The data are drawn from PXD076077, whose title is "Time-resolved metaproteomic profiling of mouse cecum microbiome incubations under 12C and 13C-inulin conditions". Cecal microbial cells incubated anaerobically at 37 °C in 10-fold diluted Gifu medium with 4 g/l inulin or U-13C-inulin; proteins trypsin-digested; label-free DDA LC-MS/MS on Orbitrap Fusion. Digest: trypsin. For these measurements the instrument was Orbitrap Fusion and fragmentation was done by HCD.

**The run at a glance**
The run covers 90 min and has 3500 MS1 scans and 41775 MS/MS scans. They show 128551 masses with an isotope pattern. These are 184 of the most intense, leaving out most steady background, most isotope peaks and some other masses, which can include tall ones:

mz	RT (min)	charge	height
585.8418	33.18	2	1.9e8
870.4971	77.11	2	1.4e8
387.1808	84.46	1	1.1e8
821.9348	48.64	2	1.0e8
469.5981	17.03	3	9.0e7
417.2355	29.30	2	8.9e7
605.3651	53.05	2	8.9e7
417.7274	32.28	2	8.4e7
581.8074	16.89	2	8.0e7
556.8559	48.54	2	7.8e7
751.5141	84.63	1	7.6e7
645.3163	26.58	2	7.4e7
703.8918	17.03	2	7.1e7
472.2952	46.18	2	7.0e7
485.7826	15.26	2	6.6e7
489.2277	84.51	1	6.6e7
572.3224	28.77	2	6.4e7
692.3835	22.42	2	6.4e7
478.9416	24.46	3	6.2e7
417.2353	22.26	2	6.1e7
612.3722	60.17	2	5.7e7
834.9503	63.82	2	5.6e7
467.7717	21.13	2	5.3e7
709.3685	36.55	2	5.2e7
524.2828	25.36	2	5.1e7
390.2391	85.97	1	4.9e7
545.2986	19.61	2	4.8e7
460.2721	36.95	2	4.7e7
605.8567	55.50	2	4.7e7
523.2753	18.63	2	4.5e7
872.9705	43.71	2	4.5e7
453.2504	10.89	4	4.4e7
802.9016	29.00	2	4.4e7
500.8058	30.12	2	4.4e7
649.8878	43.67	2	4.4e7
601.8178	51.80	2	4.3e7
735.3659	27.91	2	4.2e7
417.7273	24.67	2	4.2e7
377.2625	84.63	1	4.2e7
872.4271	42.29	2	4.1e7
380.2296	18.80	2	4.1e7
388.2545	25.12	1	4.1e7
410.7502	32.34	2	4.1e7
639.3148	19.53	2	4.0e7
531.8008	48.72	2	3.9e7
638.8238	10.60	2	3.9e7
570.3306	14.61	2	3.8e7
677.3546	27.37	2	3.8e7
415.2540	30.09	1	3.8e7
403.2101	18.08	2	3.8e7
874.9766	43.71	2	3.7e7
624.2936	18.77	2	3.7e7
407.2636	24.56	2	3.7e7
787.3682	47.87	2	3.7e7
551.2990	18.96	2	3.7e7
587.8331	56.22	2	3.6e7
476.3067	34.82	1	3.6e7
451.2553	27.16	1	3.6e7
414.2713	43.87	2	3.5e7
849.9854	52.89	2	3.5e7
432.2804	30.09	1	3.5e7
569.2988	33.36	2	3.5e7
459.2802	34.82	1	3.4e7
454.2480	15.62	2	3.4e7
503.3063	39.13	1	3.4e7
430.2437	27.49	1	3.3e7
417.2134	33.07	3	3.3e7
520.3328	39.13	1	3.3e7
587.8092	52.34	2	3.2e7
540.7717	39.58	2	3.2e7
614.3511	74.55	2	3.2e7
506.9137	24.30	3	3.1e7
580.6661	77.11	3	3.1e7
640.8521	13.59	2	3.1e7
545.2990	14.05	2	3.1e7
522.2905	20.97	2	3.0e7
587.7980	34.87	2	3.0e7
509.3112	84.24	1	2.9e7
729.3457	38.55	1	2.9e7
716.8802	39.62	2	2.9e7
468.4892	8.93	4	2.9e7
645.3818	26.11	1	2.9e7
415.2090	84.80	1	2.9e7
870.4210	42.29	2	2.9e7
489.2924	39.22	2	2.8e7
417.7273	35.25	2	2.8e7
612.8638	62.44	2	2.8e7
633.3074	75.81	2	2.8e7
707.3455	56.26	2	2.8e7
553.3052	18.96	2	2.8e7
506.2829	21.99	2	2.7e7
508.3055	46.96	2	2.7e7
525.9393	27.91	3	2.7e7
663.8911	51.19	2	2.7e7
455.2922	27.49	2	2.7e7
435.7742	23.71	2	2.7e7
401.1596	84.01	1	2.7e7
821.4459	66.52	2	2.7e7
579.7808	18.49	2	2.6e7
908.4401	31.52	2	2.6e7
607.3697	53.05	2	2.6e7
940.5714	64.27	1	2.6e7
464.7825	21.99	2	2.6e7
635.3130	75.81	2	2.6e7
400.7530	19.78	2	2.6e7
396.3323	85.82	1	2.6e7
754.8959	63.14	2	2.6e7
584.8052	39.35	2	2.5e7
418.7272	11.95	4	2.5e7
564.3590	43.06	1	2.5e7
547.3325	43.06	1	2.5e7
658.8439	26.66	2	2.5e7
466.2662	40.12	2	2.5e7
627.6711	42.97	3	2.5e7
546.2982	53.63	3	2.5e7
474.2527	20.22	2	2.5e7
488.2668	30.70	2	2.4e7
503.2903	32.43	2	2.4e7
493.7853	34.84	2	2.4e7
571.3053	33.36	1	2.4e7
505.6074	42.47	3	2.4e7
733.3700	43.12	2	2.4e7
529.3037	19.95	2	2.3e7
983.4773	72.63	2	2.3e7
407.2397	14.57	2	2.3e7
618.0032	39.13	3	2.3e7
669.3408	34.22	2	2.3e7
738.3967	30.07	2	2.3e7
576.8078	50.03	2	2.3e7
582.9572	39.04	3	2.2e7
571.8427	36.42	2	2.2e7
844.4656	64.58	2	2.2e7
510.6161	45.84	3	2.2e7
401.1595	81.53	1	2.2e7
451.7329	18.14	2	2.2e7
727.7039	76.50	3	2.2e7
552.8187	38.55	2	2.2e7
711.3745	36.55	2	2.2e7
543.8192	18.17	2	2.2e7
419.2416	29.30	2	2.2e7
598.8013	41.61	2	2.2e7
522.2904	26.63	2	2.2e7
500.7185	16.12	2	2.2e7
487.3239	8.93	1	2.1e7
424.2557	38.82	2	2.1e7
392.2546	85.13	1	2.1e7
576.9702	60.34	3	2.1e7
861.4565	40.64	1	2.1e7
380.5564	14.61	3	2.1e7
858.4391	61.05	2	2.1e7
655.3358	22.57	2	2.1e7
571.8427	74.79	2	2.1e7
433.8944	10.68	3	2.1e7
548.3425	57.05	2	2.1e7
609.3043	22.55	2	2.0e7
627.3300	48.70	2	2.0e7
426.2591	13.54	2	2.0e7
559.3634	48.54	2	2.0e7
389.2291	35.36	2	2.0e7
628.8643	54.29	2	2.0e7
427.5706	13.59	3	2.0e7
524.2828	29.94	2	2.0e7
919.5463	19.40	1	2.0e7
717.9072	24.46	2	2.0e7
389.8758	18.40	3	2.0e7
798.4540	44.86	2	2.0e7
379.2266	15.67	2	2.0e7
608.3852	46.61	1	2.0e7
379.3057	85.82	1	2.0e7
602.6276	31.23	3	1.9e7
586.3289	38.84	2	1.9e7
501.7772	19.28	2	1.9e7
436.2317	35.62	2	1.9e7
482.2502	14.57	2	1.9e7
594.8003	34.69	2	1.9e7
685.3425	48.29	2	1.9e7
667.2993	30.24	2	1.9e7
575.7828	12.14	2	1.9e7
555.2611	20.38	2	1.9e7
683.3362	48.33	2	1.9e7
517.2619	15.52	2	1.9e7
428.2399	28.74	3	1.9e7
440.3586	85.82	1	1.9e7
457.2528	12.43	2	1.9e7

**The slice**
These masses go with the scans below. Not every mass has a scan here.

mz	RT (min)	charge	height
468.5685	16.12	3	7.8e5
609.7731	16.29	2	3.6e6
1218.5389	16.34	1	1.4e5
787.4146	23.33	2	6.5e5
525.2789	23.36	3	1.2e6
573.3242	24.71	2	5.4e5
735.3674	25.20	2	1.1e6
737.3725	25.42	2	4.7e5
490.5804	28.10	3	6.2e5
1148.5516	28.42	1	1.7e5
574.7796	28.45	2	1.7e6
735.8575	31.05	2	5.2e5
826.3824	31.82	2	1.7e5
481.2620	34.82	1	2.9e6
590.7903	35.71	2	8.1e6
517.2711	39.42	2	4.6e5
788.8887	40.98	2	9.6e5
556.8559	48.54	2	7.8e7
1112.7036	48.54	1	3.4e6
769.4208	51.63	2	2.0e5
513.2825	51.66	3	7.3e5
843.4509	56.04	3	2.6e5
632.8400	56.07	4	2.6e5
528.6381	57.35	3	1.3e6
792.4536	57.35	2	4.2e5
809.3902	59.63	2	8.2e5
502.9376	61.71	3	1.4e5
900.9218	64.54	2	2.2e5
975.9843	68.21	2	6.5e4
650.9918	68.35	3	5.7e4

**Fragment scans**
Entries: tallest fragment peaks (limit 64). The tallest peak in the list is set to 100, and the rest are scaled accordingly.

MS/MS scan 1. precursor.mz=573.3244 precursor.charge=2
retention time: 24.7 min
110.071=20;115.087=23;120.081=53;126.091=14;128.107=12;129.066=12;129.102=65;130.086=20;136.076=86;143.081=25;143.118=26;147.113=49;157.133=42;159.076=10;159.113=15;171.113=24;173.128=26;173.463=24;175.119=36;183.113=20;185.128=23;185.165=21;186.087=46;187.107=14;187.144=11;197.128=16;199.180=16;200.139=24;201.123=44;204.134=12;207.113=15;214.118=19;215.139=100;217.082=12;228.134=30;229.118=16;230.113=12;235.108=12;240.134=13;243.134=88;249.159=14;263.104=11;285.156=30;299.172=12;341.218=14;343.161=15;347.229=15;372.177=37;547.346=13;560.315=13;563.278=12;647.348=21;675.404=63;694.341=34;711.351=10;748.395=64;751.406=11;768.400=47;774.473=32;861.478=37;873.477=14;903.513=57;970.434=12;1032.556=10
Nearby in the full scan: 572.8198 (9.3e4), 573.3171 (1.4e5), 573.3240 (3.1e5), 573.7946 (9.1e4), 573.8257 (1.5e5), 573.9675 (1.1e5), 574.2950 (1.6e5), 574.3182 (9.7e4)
Ranking:
  LEEVGATVTVK (0.99)
What each peak is:
  129.102 y1-H2O+
  130.086 y1-NH3+
  147.113 y1+
  215.139 a2+
  228.134 VGA internal
  230.113 GAT internal
  243.134 b2+
  347.229 y3+
  372.177 b3+
  547.346 y5+
  675.404 y7+
  774.473 y8+
  903.513 y9+
  1032.556 y10+

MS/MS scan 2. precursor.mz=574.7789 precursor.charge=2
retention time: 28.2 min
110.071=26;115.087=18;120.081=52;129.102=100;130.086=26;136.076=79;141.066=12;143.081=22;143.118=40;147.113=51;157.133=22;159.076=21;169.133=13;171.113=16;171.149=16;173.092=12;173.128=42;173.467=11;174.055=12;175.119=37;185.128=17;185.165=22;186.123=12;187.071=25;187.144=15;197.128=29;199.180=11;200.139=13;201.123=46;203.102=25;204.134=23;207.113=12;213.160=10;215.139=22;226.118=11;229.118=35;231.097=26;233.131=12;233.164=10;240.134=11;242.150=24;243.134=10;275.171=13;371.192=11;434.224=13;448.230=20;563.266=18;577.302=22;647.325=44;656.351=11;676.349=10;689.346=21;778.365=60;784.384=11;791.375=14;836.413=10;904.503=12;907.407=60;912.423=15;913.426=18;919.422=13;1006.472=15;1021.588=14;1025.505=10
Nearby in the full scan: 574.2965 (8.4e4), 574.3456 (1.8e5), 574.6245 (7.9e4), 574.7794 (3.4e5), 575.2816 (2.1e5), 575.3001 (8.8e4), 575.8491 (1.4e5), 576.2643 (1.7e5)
Ranking:
  AAVEMAQSWR (0.99)
What each peak is:
  115.087 a2+
  143.081 b2+
  175.119 y1+
  242.150 b3+
  371.192 b4+
  448.230 y3+
  647.325 y5+
  778.365 y6+
  907.407 y7+
  1006.472 y8+

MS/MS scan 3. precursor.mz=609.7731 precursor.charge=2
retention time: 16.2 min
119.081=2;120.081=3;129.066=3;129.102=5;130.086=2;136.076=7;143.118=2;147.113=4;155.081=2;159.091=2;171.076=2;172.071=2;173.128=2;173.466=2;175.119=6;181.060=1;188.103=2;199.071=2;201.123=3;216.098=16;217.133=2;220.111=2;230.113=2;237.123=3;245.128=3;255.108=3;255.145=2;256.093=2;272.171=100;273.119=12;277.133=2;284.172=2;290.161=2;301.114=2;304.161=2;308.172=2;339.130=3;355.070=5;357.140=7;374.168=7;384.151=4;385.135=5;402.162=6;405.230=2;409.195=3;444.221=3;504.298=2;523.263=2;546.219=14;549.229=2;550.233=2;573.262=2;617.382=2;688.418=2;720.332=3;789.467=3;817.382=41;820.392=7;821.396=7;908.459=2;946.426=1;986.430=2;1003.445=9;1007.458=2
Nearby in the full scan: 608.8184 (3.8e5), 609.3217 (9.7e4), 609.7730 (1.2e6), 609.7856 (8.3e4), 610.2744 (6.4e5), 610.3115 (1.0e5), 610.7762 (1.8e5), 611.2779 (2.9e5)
Ranking:
  TNGEPFEGDPR (0.99)
What each peak is:
  120.081 imm F
  172.071 NG internal
  175.119 y1+
  188.103 a2+
  199.071 b2-NH3+
  216.098 b2+
  217.133 PF-CO internal
  245.128 PF internal
  255.108 b3-H2O+
  255.145 y2-NH3+
  256.093 b3-NH3+
  272.171 y2+
  273.119 b3+
  301.114 NGE internal
  374.168 a4+
  384.151 b4-H2O+
  385.135 b4-NH3+
  402.162 b4+
  409.195 y7++
  444.221 y4+
  546.219 PFEGD internal
  573.262 y5+
  720.332 y6+
  817.382 y7+
  946.426 y8+
  986.430 y9-NH3+
  1003.445 y9+

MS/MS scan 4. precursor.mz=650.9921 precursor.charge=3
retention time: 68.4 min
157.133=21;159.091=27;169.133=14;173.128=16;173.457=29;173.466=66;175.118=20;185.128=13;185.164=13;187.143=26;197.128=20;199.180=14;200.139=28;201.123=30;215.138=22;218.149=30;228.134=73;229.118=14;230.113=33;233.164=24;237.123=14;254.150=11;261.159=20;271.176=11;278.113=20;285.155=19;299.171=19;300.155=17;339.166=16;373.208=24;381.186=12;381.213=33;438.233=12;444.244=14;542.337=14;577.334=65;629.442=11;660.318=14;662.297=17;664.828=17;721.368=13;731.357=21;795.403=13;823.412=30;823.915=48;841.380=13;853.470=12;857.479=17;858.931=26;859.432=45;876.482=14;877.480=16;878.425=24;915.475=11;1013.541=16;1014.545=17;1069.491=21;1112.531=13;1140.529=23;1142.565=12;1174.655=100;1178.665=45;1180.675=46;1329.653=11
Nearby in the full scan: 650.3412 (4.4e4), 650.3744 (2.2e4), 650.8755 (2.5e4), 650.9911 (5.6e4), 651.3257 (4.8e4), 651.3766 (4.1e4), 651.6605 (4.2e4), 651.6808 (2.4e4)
Ranking:
  VC(cam)AYPAVQALFASEAPEK (0.90)
What each peak is:
  373.208 y3+
  444.244 y4+
  660.318 y6+
  662.297 b6+
  731.357 y7+
  878.425 y8+

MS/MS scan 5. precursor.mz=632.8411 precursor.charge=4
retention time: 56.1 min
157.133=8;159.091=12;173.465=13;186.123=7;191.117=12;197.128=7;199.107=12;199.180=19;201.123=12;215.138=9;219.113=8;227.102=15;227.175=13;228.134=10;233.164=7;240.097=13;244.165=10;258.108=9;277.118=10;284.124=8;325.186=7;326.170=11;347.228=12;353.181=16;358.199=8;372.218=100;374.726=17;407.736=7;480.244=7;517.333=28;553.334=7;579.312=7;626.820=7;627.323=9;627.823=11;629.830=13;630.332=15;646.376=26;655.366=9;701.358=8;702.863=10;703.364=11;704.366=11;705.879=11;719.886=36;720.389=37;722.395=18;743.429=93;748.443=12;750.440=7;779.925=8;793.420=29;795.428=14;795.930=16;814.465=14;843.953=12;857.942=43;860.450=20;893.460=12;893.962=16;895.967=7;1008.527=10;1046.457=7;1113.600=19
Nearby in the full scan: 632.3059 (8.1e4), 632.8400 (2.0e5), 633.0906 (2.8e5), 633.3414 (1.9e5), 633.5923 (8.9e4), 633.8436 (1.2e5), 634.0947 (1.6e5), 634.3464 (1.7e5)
Ranking:
  KLTLNVGYSHPVEFEAPEGITVK (0.90)
What each peak is:
  197.128 PV internal
  199.107 PE-CO internal
  201.123 TV internal
  215.138 LT internal
  227.102 PE internal
  228.134 LN internal
  277.118 EF internal
  284.124 PEG internal
  326.170 PVE internal
  347.228 y3+
  372.218 y7++
  407.736 y8++
  517.333 y5+
  553.334 b5-NH3+
  646.376 y6+
  655.366 b12++
  719.886 b13++
  720.389 b13++ isotope
  743.429 y7+
  793.420 b14++
  814.465 y8+
  857.942 b15++
  893.460 b16++
  893.962 b16++ isotope
  1113.600 b10+

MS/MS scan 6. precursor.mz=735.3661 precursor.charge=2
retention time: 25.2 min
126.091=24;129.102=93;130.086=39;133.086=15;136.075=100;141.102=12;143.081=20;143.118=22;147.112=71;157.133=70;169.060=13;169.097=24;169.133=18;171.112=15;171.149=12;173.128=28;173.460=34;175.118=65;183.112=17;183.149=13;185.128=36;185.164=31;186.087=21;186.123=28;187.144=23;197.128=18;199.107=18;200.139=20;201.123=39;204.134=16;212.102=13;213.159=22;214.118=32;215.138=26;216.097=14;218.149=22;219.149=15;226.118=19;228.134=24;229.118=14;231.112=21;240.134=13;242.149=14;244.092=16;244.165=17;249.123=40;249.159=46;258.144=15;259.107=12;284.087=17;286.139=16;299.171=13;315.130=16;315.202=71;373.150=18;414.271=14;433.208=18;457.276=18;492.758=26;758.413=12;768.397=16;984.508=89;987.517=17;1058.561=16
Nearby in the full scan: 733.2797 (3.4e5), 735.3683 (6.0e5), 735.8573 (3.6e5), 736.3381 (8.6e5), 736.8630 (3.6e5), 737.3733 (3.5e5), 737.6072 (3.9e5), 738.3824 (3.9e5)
Ranking:
  ALEGDPEQQDVIR (0.90)
What each peak is:
  157.133 a2+
  175.118 y1+
  185.128 b2+
  492.758 y8++
  758.413 y6+
  984.508 y8+

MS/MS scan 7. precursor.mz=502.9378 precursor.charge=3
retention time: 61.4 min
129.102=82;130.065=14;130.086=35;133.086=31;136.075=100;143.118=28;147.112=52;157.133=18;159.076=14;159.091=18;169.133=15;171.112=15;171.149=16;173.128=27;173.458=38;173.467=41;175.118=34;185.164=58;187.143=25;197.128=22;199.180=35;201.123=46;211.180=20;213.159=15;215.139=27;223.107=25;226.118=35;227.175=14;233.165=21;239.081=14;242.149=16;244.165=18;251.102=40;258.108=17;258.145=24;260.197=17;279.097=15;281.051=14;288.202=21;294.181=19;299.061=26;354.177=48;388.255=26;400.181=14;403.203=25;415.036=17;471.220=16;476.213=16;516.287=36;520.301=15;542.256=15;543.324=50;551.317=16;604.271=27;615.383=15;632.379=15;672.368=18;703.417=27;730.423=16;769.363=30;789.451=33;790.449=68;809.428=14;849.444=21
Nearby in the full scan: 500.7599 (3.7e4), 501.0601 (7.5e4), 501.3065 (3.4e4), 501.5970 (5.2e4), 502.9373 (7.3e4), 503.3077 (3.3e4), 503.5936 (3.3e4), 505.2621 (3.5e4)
Ranking:
  YSPQQISAMILQK (0.50)
  YSPQQLSAMILQK (0.50)
What each peak is, taking the likeliest candidate:
  129.102 y1-H2O+
  130.086 y1-NH3+
  136.075 imm Y
  147.112 y1+
  223.107 a2+
  251.102 b2+
  258.145 y2-NH3+
  354.177 PQQ internal
  388.255 y3+
  403.203 ISAM internal
  476.213 b4+
  604.271 b5+
  632.379 y5+
  672.368 y12++
  703.417 y6+
  790.449 y7+

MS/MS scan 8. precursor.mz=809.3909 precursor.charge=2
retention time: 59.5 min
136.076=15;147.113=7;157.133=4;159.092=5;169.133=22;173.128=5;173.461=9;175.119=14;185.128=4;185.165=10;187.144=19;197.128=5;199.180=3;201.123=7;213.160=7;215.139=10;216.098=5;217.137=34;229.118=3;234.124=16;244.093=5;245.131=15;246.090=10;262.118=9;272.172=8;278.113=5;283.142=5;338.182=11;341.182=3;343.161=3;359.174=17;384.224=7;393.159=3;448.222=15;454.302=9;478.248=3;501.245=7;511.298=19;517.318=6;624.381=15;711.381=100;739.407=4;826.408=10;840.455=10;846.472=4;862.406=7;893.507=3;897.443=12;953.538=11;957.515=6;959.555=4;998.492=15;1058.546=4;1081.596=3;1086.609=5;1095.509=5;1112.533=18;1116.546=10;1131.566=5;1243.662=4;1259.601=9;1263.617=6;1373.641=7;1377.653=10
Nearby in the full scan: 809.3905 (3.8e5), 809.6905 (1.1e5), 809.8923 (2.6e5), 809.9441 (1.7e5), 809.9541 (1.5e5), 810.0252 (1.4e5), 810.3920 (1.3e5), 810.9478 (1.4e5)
Ranking:
  IMNFNTADPLYYR (0.99)
What each peak is:
  136.076 imm Y
  175.119 y1+
  216.098 NT internal
  217.137 a2+
  234.124 NF-CO internal
  245.131 b2+
  246.090 MN internal
  262.118 NF internal
  338.182 y2+
  359.174 b3+
  393.159 MNF internal
  501.245 y3+
  711.381 y5+
  826.408 y6+
  897.443 y7+
  998.492 y8+
  1095.509 y9-NH3+
  1112.533 y9+
  1259.601 y10+
  1373.641 y11+

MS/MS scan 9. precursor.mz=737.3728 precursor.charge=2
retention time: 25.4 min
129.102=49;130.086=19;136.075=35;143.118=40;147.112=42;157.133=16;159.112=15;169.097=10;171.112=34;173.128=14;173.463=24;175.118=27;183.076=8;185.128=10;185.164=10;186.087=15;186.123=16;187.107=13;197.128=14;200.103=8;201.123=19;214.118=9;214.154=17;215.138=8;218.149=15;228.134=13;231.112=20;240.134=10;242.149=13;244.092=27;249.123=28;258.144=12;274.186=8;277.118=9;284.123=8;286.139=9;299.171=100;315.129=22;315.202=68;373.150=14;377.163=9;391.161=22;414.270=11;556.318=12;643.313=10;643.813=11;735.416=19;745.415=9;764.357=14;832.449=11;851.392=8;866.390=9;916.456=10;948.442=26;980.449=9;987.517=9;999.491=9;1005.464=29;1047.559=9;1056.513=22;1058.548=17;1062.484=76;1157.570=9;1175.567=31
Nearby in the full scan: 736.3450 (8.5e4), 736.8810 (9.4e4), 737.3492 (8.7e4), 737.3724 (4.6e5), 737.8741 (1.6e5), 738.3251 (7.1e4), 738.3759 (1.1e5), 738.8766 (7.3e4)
Ranking:
  AVQIGGPSGGC(cam)LTEK (0.99)
What each peak is:
  129.102 y1-H2O+
  130.086 y1-NH3+
  143.118 a2+
  147.112 y1+
  171.112 b2+
  228.134 IGG internal
  258.144 y2-H2O+
  299.171 b3+
  643.313 y13-H2O++
  643.813 y13-H2O++ isotope
  764.357 y7+
  851.392 y8+
  948.442 y9+
  1005.464 y10+
  1062.484 y11+
  1175.567 y12+

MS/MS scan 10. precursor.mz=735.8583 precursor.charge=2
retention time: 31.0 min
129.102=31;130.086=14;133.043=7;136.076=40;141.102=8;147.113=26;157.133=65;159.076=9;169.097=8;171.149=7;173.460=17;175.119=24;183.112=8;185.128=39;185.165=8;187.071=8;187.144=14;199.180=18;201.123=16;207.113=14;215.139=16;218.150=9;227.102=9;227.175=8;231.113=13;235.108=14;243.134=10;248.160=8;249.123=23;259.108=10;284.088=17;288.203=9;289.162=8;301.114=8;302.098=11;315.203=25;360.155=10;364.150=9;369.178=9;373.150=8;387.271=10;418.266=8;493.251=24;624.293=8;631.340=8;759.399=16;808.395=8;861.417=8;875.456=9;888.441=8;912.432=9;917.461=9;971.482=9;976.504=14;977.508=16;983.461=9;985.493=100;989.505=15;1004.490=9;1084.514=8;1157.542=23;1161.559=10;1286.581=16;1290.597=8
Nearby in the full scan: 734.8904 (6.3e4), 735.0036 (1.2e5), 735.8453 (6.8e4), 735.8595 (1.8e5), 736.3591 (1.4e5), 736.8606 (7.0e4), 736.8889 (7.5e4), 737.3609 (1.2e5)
Against scan 6, this peptide measures about 0.98 Da heavier. Recurring here: that scan's b2+ and y1+. Shifted by that mass, divided by the ion's charge: that scan's y6+ to 759.399, y8+ to 985.493, y8++ to 493.251.
Ranking:
  ALEGDPEQQ(deam)DVIR (0.90)
What each peak is:
  157.133 a2+
  175.119 y1+
  185.128 b2+
  284.088 EGD-H2O internal
  288.203 y2+
  302.098 EGD internal
  387.271 y3+
  493.251 y8++
  631.340 y5+
  759.399 y6+
  888.441 y7+
  985.493 y8+
  1157.542 y10+
  1286.581 y11+

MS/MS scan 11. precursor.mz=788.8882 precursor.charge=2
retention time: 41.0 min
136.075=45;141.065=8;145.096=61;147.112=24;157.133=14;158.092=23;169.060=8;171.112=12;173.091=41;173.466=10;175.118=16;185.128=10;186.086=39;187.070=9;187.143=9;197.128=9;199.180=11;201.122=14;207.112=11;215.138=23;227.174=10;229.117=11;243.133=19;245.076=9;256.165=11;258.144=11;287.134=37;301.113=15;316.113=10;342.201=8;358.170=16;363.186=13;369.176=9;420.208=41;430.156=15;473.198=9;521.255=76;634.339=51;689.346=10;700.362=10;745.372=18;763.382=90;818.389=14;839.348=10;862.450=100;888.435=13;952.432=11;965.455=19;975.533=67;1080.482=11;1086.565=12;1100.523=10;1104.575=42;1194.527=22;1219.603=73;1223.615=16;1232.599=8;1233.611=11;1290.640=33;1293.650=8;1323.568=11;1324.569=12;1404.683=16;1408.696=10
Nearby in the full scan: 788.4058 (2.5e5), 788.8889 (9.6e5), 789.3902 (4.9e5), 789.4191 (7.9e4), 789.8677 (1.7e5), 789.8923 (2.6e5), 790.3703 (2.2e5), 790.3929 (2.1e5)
Ranking:
  TANADELVEITGSEK (0.99)
What each peak is:
  145.096 a2+
  147.112 y1+
  158.092 AN-CO internal
  173.091 b2+
  186.086 AN internal
  187.070 AD internal
  187.143 IT-CO internal
  197.128 IT-H2O internal
  201.122 VE-CO internal
  215.138 IT internal
  229.117 VE internal
  243.133 EL internal
  245.076 DE internal
  258.144 y2-H2O+
  287.134 b3+
  301.113 NAD internal
  316.113 ADE internal
  342.201 ELV internal
  358.170 b4+
  363.186 y3+
  420.208 y4+
  430.156 NADE internal
  473.198 b5+
  521.255 y5+
  634.339 y6+
  745.372 y7-H2O+
  763.382 y7+
  862.450 y8+
  975.533 y9+
  1086.565 y10-H2O+
  1104.575 y10+
  1219.603 y11+
  1290.640 y12+
  1404.683 y13+

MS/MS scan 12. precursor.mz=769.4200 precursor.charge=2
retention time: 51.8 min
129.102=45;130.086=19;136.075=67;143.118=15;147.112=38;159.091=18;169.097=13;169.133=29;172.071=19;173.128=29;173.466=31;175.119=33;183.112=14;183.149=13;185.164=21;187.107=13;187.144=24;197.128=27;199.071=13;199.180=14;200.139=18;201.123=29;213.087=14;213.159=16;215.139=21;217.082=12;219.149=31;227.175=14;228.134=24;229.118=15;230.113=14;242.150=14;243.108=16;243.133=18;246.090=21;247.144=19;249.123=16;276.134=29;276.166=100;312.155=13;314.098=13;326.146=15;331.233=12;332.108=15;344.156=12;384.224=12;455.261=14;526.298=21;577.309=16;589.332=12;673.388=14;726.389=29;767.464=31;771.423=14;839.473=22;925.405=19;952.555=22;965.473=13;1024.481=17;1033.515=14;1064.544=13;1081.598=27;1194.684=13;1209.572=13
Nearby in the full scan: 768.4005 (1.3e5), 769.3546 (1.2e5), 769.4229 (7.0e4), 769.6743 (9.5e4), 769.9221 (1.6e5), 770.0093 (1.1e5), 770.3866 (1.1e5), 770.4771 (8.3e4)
Ranking:
  NGATLEILHVVDTR (0.99)
What each peak is:
  172.071 b2+
  175.119 y1+
  230.113 GAT internal
  243.108 b3+
  276.166 y2+
  326.146 b4-H2O+
  344.156 b4+
  589.332 y5+
  726.389 y6+
  839.473 y7+
  952.555 y8+
  1081.598 y9+
  1194.684 y10+

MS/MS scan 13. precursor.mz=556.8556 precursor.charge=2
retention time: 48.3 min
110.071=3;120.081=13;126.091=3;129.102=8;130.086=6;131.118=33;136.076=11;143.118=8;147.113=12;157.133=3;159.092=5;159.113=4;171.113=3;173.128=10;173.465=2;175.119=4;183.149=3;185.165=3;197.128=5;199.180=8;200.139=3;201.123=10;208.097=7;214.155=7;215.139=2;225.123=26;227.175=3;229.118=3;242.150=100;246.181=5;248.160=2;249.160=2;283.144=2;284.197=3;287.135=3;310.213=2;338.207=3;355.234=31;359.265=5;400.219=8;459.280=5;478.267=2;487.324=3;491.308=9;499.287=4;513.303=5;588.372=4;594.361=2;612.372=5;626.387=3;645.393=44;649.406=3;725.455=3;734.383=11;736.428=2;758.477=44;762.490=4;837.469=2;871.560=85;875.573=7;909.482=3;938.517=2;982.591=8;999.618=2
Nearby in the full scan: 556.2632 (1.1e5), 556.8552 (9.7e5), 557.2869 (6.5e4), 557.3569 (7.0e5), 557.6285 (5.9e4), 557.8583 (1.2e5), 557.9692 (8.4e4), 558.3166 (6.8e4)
Ranking:
  LQLIGTQLVK (0.99)
What each peak is:
  129.102 y1-H2O+
  130.086 y1-NH3+
  143.118 IG-CO internal
  147.113 y1+
  171.113 IG internal
  199.180 LI-CO internal
  214.155 a2+
  225.123 b2-NH3+
  227.175 LI internal
  242.150 b2+
  246.181 y2+
  284.197 LIG internal
  287.135 GTQ internal
  338.207 b3-NH3+
  355.234 b3+
  359.265 y3+
  400.219 IGTQ internal
  487.324 y4+
  491.308 y9-H2O++
  588.372 y5+
  626.387 b6+
  645.393 y6+
  736.428 b7-H2O+
  758.477 y7+
  871.560 y8+
  982.591 y9-NH3+
  999.618 y9+

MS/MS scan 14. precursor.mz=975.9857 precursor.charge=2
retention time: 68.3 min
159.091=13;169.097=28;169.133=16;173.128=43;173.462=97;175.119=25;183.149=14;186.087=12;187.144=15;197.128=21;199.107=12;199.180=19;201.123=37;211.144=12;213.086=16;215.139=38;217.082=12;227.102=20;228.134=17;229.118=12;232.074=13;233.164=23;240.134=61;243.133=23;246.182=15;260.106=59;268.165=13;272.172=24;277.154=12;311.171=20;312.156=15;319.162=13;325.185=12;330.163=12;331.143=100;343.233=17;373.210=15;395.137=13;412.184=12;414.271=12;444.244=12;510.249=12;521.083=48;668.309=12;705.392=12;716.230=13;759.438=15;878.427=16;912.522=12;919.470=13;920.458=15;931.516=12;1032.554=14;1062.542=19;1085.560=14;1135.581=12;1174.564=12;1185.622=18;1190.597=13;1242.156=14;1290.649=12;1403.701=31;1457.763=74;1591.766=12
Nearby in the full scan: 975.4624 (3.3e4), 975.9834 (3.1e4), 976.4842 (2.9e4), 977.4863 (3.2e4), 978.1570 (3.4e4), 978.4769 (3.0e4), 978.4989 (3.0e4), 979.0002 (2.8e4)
Same neutral mass as scan 4, in a different charge state and at about the same time. Shared peaks include scan 4's y3+, y4+ and y8+.
Ranking:
  VC(cam)AYPAVQALFASEAPEK (0.90)
What each peak is:
  260.106 b2+
  268.165 PAV internal
  331.143 b3+
  373.210 y3+
  395.137 C(cam)AY internal
  444.244 y4+
  878.427 y8+
  1062.542 y10+
  1190.597 y11+
  1457.763 y14+

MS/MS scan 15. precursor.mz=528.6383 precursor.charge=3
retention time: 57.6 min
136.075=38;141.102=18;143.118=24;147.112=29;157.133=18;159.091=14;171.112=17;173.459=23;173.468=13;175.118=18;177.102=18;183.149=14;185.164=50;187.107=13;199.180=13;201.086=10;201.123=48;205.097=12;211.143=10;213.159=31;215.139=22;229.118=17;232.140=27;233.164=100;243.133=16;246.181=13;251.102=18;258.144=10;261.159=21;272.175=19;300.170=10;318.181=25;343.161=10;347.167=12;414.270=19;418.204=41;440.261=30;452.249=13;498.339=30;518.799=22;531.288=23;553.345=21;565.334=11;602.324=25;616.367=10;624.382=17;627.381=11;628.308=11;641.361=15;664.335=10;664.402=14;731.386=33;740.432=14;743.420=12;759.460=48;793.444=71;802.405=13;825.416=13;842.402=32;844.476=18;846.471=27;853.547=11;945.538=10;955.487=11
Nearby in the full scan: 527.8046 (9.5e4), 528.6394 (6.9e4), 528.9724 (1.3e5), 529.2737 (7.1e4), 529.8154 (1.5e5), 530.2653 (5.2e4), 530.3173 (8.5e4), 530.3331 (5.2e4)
Ranking:
  VADKLNVIDNLLEK (0.90)
What each peak is:
  143.118 a2+
  147.112 y1+
  171.112 b2+
  258.144 a3+
  300.170 y5-NH3++
  616.367 y5+
  641.361 b6+
  731.386 y6+
  740.432 b7+
  844.476 y7+

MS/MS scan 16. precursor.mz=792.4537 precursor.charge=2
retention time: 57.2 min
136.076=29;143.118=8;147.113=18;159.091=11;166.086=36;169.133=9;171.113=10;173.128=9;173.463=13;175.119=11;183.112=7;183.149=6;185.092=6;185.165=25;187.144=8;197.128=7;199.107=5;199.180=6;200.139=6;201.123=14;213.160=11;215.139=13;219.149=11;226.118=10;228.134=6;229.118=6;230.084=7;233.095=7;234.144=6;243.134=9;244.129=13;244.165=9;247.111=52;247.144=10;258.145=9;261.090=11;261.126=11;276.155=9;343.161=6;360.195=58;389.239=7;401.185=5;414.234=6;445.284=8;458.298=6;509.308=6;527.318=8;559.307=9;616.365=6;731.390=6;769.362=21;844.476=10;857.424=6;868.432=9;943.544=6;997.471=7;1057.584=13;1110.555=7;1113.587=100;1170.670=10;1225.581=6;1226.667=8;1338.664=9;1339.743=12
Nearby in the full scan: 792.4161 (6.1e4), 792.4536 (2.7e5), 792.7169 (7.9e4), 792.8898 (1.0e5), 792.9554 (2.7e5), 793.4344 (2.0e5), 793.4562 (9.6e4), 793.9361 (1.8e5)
The same neutral mass as scan 15, in a different charge state and at about the same time. The peaks in common include that scan's b2+, y1+, y5+, y6+ and y7+.
Ranking:
  VADKLNVIDNLLEK (0.99)
What each peak is:
  143.118 a2+
  147.113 y1+
  171.113 b2+
  258.145 a3+
  276.155 y2+
  389.239 y3+
  414.234 b4+
  509.308 b5-H2O+
  527.318 b5+
  616.365 y5+
  731.390 y6+
  844.476 y7+
  943.544 y8+
  1057.584 y9+
  1170.670 y10+

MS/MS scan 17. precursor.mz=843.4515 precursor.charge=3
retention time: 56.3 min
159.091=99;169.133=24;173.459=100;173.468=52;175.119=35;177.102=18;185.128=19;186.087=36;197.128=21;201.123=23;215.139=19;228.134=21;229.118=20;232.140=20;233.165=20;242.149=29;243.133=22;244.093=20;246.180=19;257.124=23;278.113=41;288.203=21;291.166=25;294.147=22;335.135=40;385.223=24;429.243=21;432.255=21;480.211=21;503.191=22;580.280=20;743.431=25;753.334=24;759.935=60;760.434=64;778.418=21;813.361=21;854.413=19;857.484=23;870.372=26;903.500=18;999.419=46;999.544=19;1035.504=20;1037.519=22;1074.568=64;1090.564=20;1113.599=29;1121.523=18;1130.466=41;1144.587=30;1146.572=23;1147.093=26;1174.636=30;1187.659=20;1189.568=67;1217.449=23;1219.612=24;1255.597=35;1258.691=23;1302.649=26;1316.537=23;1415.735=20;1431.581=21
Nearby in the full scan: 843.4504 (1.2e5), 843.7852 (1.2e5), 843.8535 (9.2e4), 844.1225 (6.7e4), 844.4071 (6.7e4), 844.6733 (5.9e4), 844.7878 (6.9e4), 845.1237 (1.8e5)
Ranking:
  KLTLNVGYSHPVEFEAPEGITVK (0.60)
What each peak is:
  246.180 y2+
  743.431 y7+
  1090.564 y10+
  1113.599 b10+
  1219.612 y11+
  1415.735 y13+

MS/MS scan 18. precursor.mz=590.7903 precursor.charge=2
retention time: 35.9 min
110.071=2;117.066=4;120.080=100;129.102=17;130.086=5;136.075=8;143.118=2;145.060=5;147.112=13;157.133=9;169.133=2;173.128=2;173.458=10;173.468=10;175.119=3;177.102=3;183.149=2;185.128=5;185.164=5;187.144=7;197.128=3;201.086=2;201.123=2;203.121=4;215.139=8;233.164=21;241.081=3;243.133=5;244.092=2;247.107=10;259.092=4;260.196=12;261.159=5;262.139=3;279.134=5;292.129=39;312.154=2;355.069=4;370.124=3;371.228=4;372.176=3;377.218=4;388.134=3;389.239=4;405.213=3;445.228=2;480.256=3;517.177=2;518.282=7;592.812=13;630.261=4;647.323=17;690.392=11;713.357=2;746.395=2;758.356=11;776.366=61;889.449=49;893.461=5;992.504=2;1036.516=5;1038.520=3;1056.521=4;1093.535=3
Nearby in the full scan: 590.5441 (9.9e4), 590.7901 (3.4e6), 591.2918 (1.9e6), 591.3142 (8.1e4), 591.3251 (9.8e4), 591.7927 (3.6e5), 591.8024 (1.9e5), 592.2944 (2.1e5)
Ranking:
  QYLEEEELK (0.75)
What each peak is:
  129.102 y1-H2O+
  130.086 y1-NH3+
  136.075 imm Y
  147.112 y1+
  215.139 LE-CO internal
  241.081 EE-H2O internal
  243.133 LE internal
  259.092 EE internal
  260.196 y2+
  292.129 b2+
  370.124 EEE-H2O internal
  371.228 y3-H2O+
  372.176 LEE internal
  377.218 a3+
  388.134 EEE internal
  389.239 y3+
  405.213 b3+
  445.228 y7++
  517.177 EEEE internal
  518.282 y4+
  647.323 y5+
  758.356 y6-H2O+
  776.366 y6+
  889.449 y7+

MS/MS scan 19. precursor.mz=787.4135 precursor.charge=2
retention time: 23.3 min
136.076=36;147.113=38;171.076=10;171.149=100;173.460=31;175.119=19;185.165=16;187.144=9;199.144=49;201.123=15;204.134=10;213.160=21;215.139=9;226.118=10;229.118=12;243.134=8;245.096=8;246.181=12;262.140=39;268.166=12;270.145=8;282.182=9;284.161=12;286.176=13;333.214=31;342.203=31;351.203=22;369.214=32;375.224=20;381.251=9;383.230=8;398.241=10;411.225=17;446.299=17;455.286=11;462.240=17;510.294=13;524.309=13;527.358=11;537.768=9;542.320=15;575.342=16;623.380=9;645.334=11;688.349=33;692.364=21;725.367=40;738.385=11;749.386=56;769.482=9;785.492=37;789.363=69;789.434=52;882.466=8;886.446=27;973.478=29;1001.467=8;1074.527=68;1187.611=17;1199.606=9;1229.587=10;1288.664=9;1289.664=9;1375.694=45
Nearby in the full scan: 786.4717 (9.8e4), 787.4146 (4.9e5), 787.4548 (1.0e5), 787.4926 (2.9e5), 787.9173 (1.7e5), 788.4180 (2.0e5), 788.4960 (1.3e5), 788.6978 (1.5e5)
Ranking:
  VVSTITSHGPGYLDK (0.99)
What each peak is:
  136.076 imm Y
  147.113 y1+
  171.149 a2+
  187.144 TI-CO internal
  199.144 b2+
  201.123 LD-CO internal
  215.139 TI internal
  229.118 LD internal
  262.140 y2+
  268.166 b3-H2O+
  286.176 b3+
  369.214 b4-H2O+
  375.224 y3+
  537.768 y10++
  688.349 y13++
  692.364 y6+
  749.386 y7+
  882.466 b9+
  886.446 y8+
  973.478 y9+
  1074.527 y10+
  1187.611 y11+
  1199.606 b12+
  1288.664 y12+
  1289.664 y12+ isotope
  1375.694 y13+

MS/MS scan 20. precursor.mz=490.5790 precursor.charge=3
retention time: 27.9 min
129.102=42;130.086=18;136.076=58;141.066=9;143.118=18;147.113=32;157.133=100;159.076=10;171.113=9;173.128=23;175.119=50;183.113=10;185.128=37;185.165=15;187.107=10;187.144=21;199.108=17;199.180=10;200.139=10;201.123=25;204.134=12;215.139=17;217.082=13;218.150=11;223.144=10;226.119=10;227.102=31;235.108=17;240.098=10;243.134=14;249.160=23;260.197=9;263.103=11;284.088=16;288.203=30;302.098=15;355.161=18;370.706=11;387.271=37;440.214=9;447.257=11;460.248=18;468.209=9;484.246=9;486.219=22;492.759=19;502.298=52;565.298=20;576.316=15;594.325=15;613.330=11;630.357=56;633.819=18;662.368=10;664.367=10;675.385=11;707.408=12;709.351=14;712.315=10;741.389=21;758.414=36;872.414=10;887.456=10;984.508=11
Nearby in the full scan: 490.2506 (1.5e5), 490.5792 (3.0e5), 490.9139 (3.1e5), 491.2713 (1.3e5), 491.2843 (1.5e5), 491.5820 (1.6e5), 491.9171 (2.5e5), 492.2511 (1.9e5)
Same neutral mass as scan 6, at another charge, but 3 min later. The peaks in common include that scan's b2+, y1+, y6+, y8+ and y8++.
Ranking:
  ALEGDPEQQDVIR (0.99)
What each peak is:
  157.133 a2+
  175.119 y1+
  185.128 b2+
  199.108 PE-CO internal
  215.139 LE-CO internal
  227.102 PE internal
  243.134 LE internal
  284.088 EGD-H2O internal
  288.203 y2+
  302.098 EGD internal
  355.161 PEQ internal
  370.706 y6-H2O++
  387.271 y3+
  468.209 b5-H2O+
  484.246 y8-NH3++
  486.219 b5+
  492.759 y8++
  502.298 y4+
  613.330 y5-NH3+
  630.357 y5+
  712.315 b7+
  741.389 y6-NH3+
  758.414 y6+
  887.456 y7+
  984.508 y8+

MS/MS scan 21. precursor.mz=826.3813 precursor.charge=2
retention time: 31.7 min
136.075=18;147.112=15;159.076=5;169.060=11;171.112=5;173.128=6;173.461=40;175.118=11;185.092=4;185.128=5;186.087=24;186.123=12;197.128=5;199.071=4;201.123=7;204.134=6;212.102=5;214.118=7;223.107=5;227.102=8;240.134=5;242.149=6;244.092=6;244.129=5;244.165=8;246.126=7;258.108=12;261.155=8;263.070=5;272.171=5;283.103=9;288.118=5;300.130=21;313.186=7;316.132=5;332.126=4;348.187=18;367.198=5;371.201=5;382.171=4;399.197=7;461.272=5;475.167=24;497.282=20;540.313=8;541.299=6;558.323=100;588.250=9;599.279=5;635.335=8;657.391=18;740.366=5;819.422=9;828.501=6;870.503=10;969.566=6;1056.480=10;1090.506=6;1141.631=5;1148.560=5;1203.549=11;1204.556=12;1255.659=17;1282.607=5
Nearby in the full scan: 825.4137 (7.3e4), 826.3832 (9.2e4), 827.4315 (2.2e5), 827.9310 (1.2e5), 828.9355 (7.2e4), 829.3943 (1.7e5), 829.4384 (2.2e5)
Ranking:
  TTM(ox)VFGQMNEPPGAR (0.90)
What each peak is:
  175.118 y1+
  185.092 b2-H2O+
  332.126 b3-H2O+
  497.282 y5+
  740.366 y7+
  1056.480 y10+
  1203.549 y11+
  1204.556 y11+ isotope

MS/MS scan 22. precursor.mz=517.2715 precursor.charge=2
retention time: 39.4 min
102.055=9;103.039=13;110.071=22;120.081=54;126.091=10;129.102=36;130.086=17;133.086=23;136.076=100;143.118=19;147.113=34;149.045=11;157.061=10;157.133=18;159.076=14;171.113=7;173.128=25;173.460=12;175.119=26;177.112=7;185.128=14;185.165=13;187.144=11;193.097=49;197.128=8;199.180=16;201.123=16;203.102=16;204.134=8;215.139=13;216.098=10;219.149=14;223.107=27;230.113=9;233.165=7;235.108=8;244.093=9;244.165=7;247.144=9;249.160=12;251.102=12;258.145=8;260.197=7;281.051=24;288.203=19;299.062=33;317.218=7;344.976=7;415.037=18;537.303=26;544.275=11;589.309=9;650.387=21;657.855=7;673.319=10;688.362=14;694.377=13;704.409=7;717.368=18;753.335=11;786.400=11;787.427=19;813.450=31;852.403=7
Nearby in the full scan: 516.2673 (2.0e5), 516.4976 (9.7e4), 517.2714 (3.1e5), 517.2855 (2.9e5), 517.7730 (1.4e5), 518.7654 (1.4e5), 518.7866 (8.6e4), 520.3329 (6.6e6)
Ranking:
  GYYLGYGIK (0.99)
What each peak is:
  129.102 y1-H2O+
  130.086 y1-NH3+
  136.076 imm Y
  147.113 y1+
  193.097 a2+
  260.197 y2+
  317.218 y3+
  537.303 y5+
  650.387 y6+
  813.450 y7+

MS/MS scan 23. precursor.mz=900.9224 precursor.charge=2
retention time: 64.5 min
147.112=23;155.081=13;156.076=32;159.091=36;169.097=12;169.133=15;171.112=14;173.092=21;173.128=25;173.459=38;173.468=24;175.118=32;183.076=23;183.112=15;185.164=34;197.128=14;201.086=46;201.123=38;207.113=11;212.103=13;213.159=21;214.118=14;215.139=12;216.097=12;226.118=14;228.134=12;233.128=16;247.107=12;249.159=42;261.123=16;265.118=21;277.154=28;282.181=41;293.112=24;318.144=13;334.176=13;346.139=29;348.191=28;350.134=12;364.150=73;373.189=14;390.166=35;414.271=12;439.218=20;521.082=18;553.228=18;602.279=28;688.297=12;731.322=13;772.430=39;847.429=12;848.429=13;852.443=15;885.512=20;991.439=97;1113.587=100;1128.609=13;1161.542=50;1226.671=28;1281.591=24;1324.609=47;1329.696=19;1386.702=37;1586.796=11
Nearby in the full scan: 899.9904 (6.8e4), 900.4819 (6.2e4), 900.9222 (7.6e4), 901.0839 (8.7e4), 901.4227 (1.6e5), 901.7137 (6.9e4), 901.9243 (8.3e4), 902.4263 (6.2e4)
Ranking: not identified

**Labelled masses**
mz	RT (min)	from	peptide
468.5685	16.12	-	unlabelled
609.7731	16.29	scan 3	TNGEPFEGDPR
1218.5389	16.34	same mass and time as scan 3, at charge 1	TNGEPFEGDPR
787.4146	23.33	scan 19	VVSTITSHGPGYLDK
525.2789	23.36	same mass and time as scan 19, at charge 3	VVSTITSHGPGYLDK
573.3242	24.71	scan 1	LEEVGATVTVK
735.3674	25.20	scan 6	ALEGDPEQQDVIR
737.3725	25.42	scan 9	AVQIGGPSGGC(cam)LTEK
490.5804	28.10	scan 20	ALEGDPEQQDVIR
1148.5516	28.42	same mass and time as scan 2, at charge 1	AAVEMAQSWR
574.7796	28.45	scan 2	AAVEMAQSWR
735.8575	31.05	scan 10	ALEGDPEQQ(deam)DVIR
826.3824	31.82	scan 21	TTM(ox)VFGQMNEPPGAR
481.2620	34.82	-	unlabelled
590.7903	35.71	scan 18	QYLEEEELK (uncertain)
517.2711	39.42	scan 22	GYYLGYGIK
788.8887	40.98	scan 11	TANADELVEITGSEK
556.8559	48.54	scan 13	LQLIGTQLVK
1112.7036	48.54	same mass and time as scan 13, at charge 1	LQLIGTQLVK
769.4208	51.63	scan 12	NGATLEILHVVDTR
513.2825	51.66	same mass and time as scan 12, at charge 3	NGATLEILHVVDTR
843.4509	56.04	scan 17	KLTLNVGYSHPVEFEAPEGITVK (uncertain)
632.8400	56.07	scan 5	KLTLNVGYSHPVEFEAPEGITVK
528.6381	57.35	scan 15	VADKLNVIDNLLEK
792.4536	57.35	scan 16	VADKLNVIDNLLEK
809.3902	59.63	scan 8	IMNFNTADPLYYR
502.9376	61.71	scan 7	YSPQQISAMILQK (I or L uncertain)
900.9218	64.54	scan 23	unlabelled
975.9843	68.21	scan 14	VC(cam)AYPAVQALFASEAPEK
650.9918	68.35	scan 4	VC(cam)AYPAVQALFASEAPEK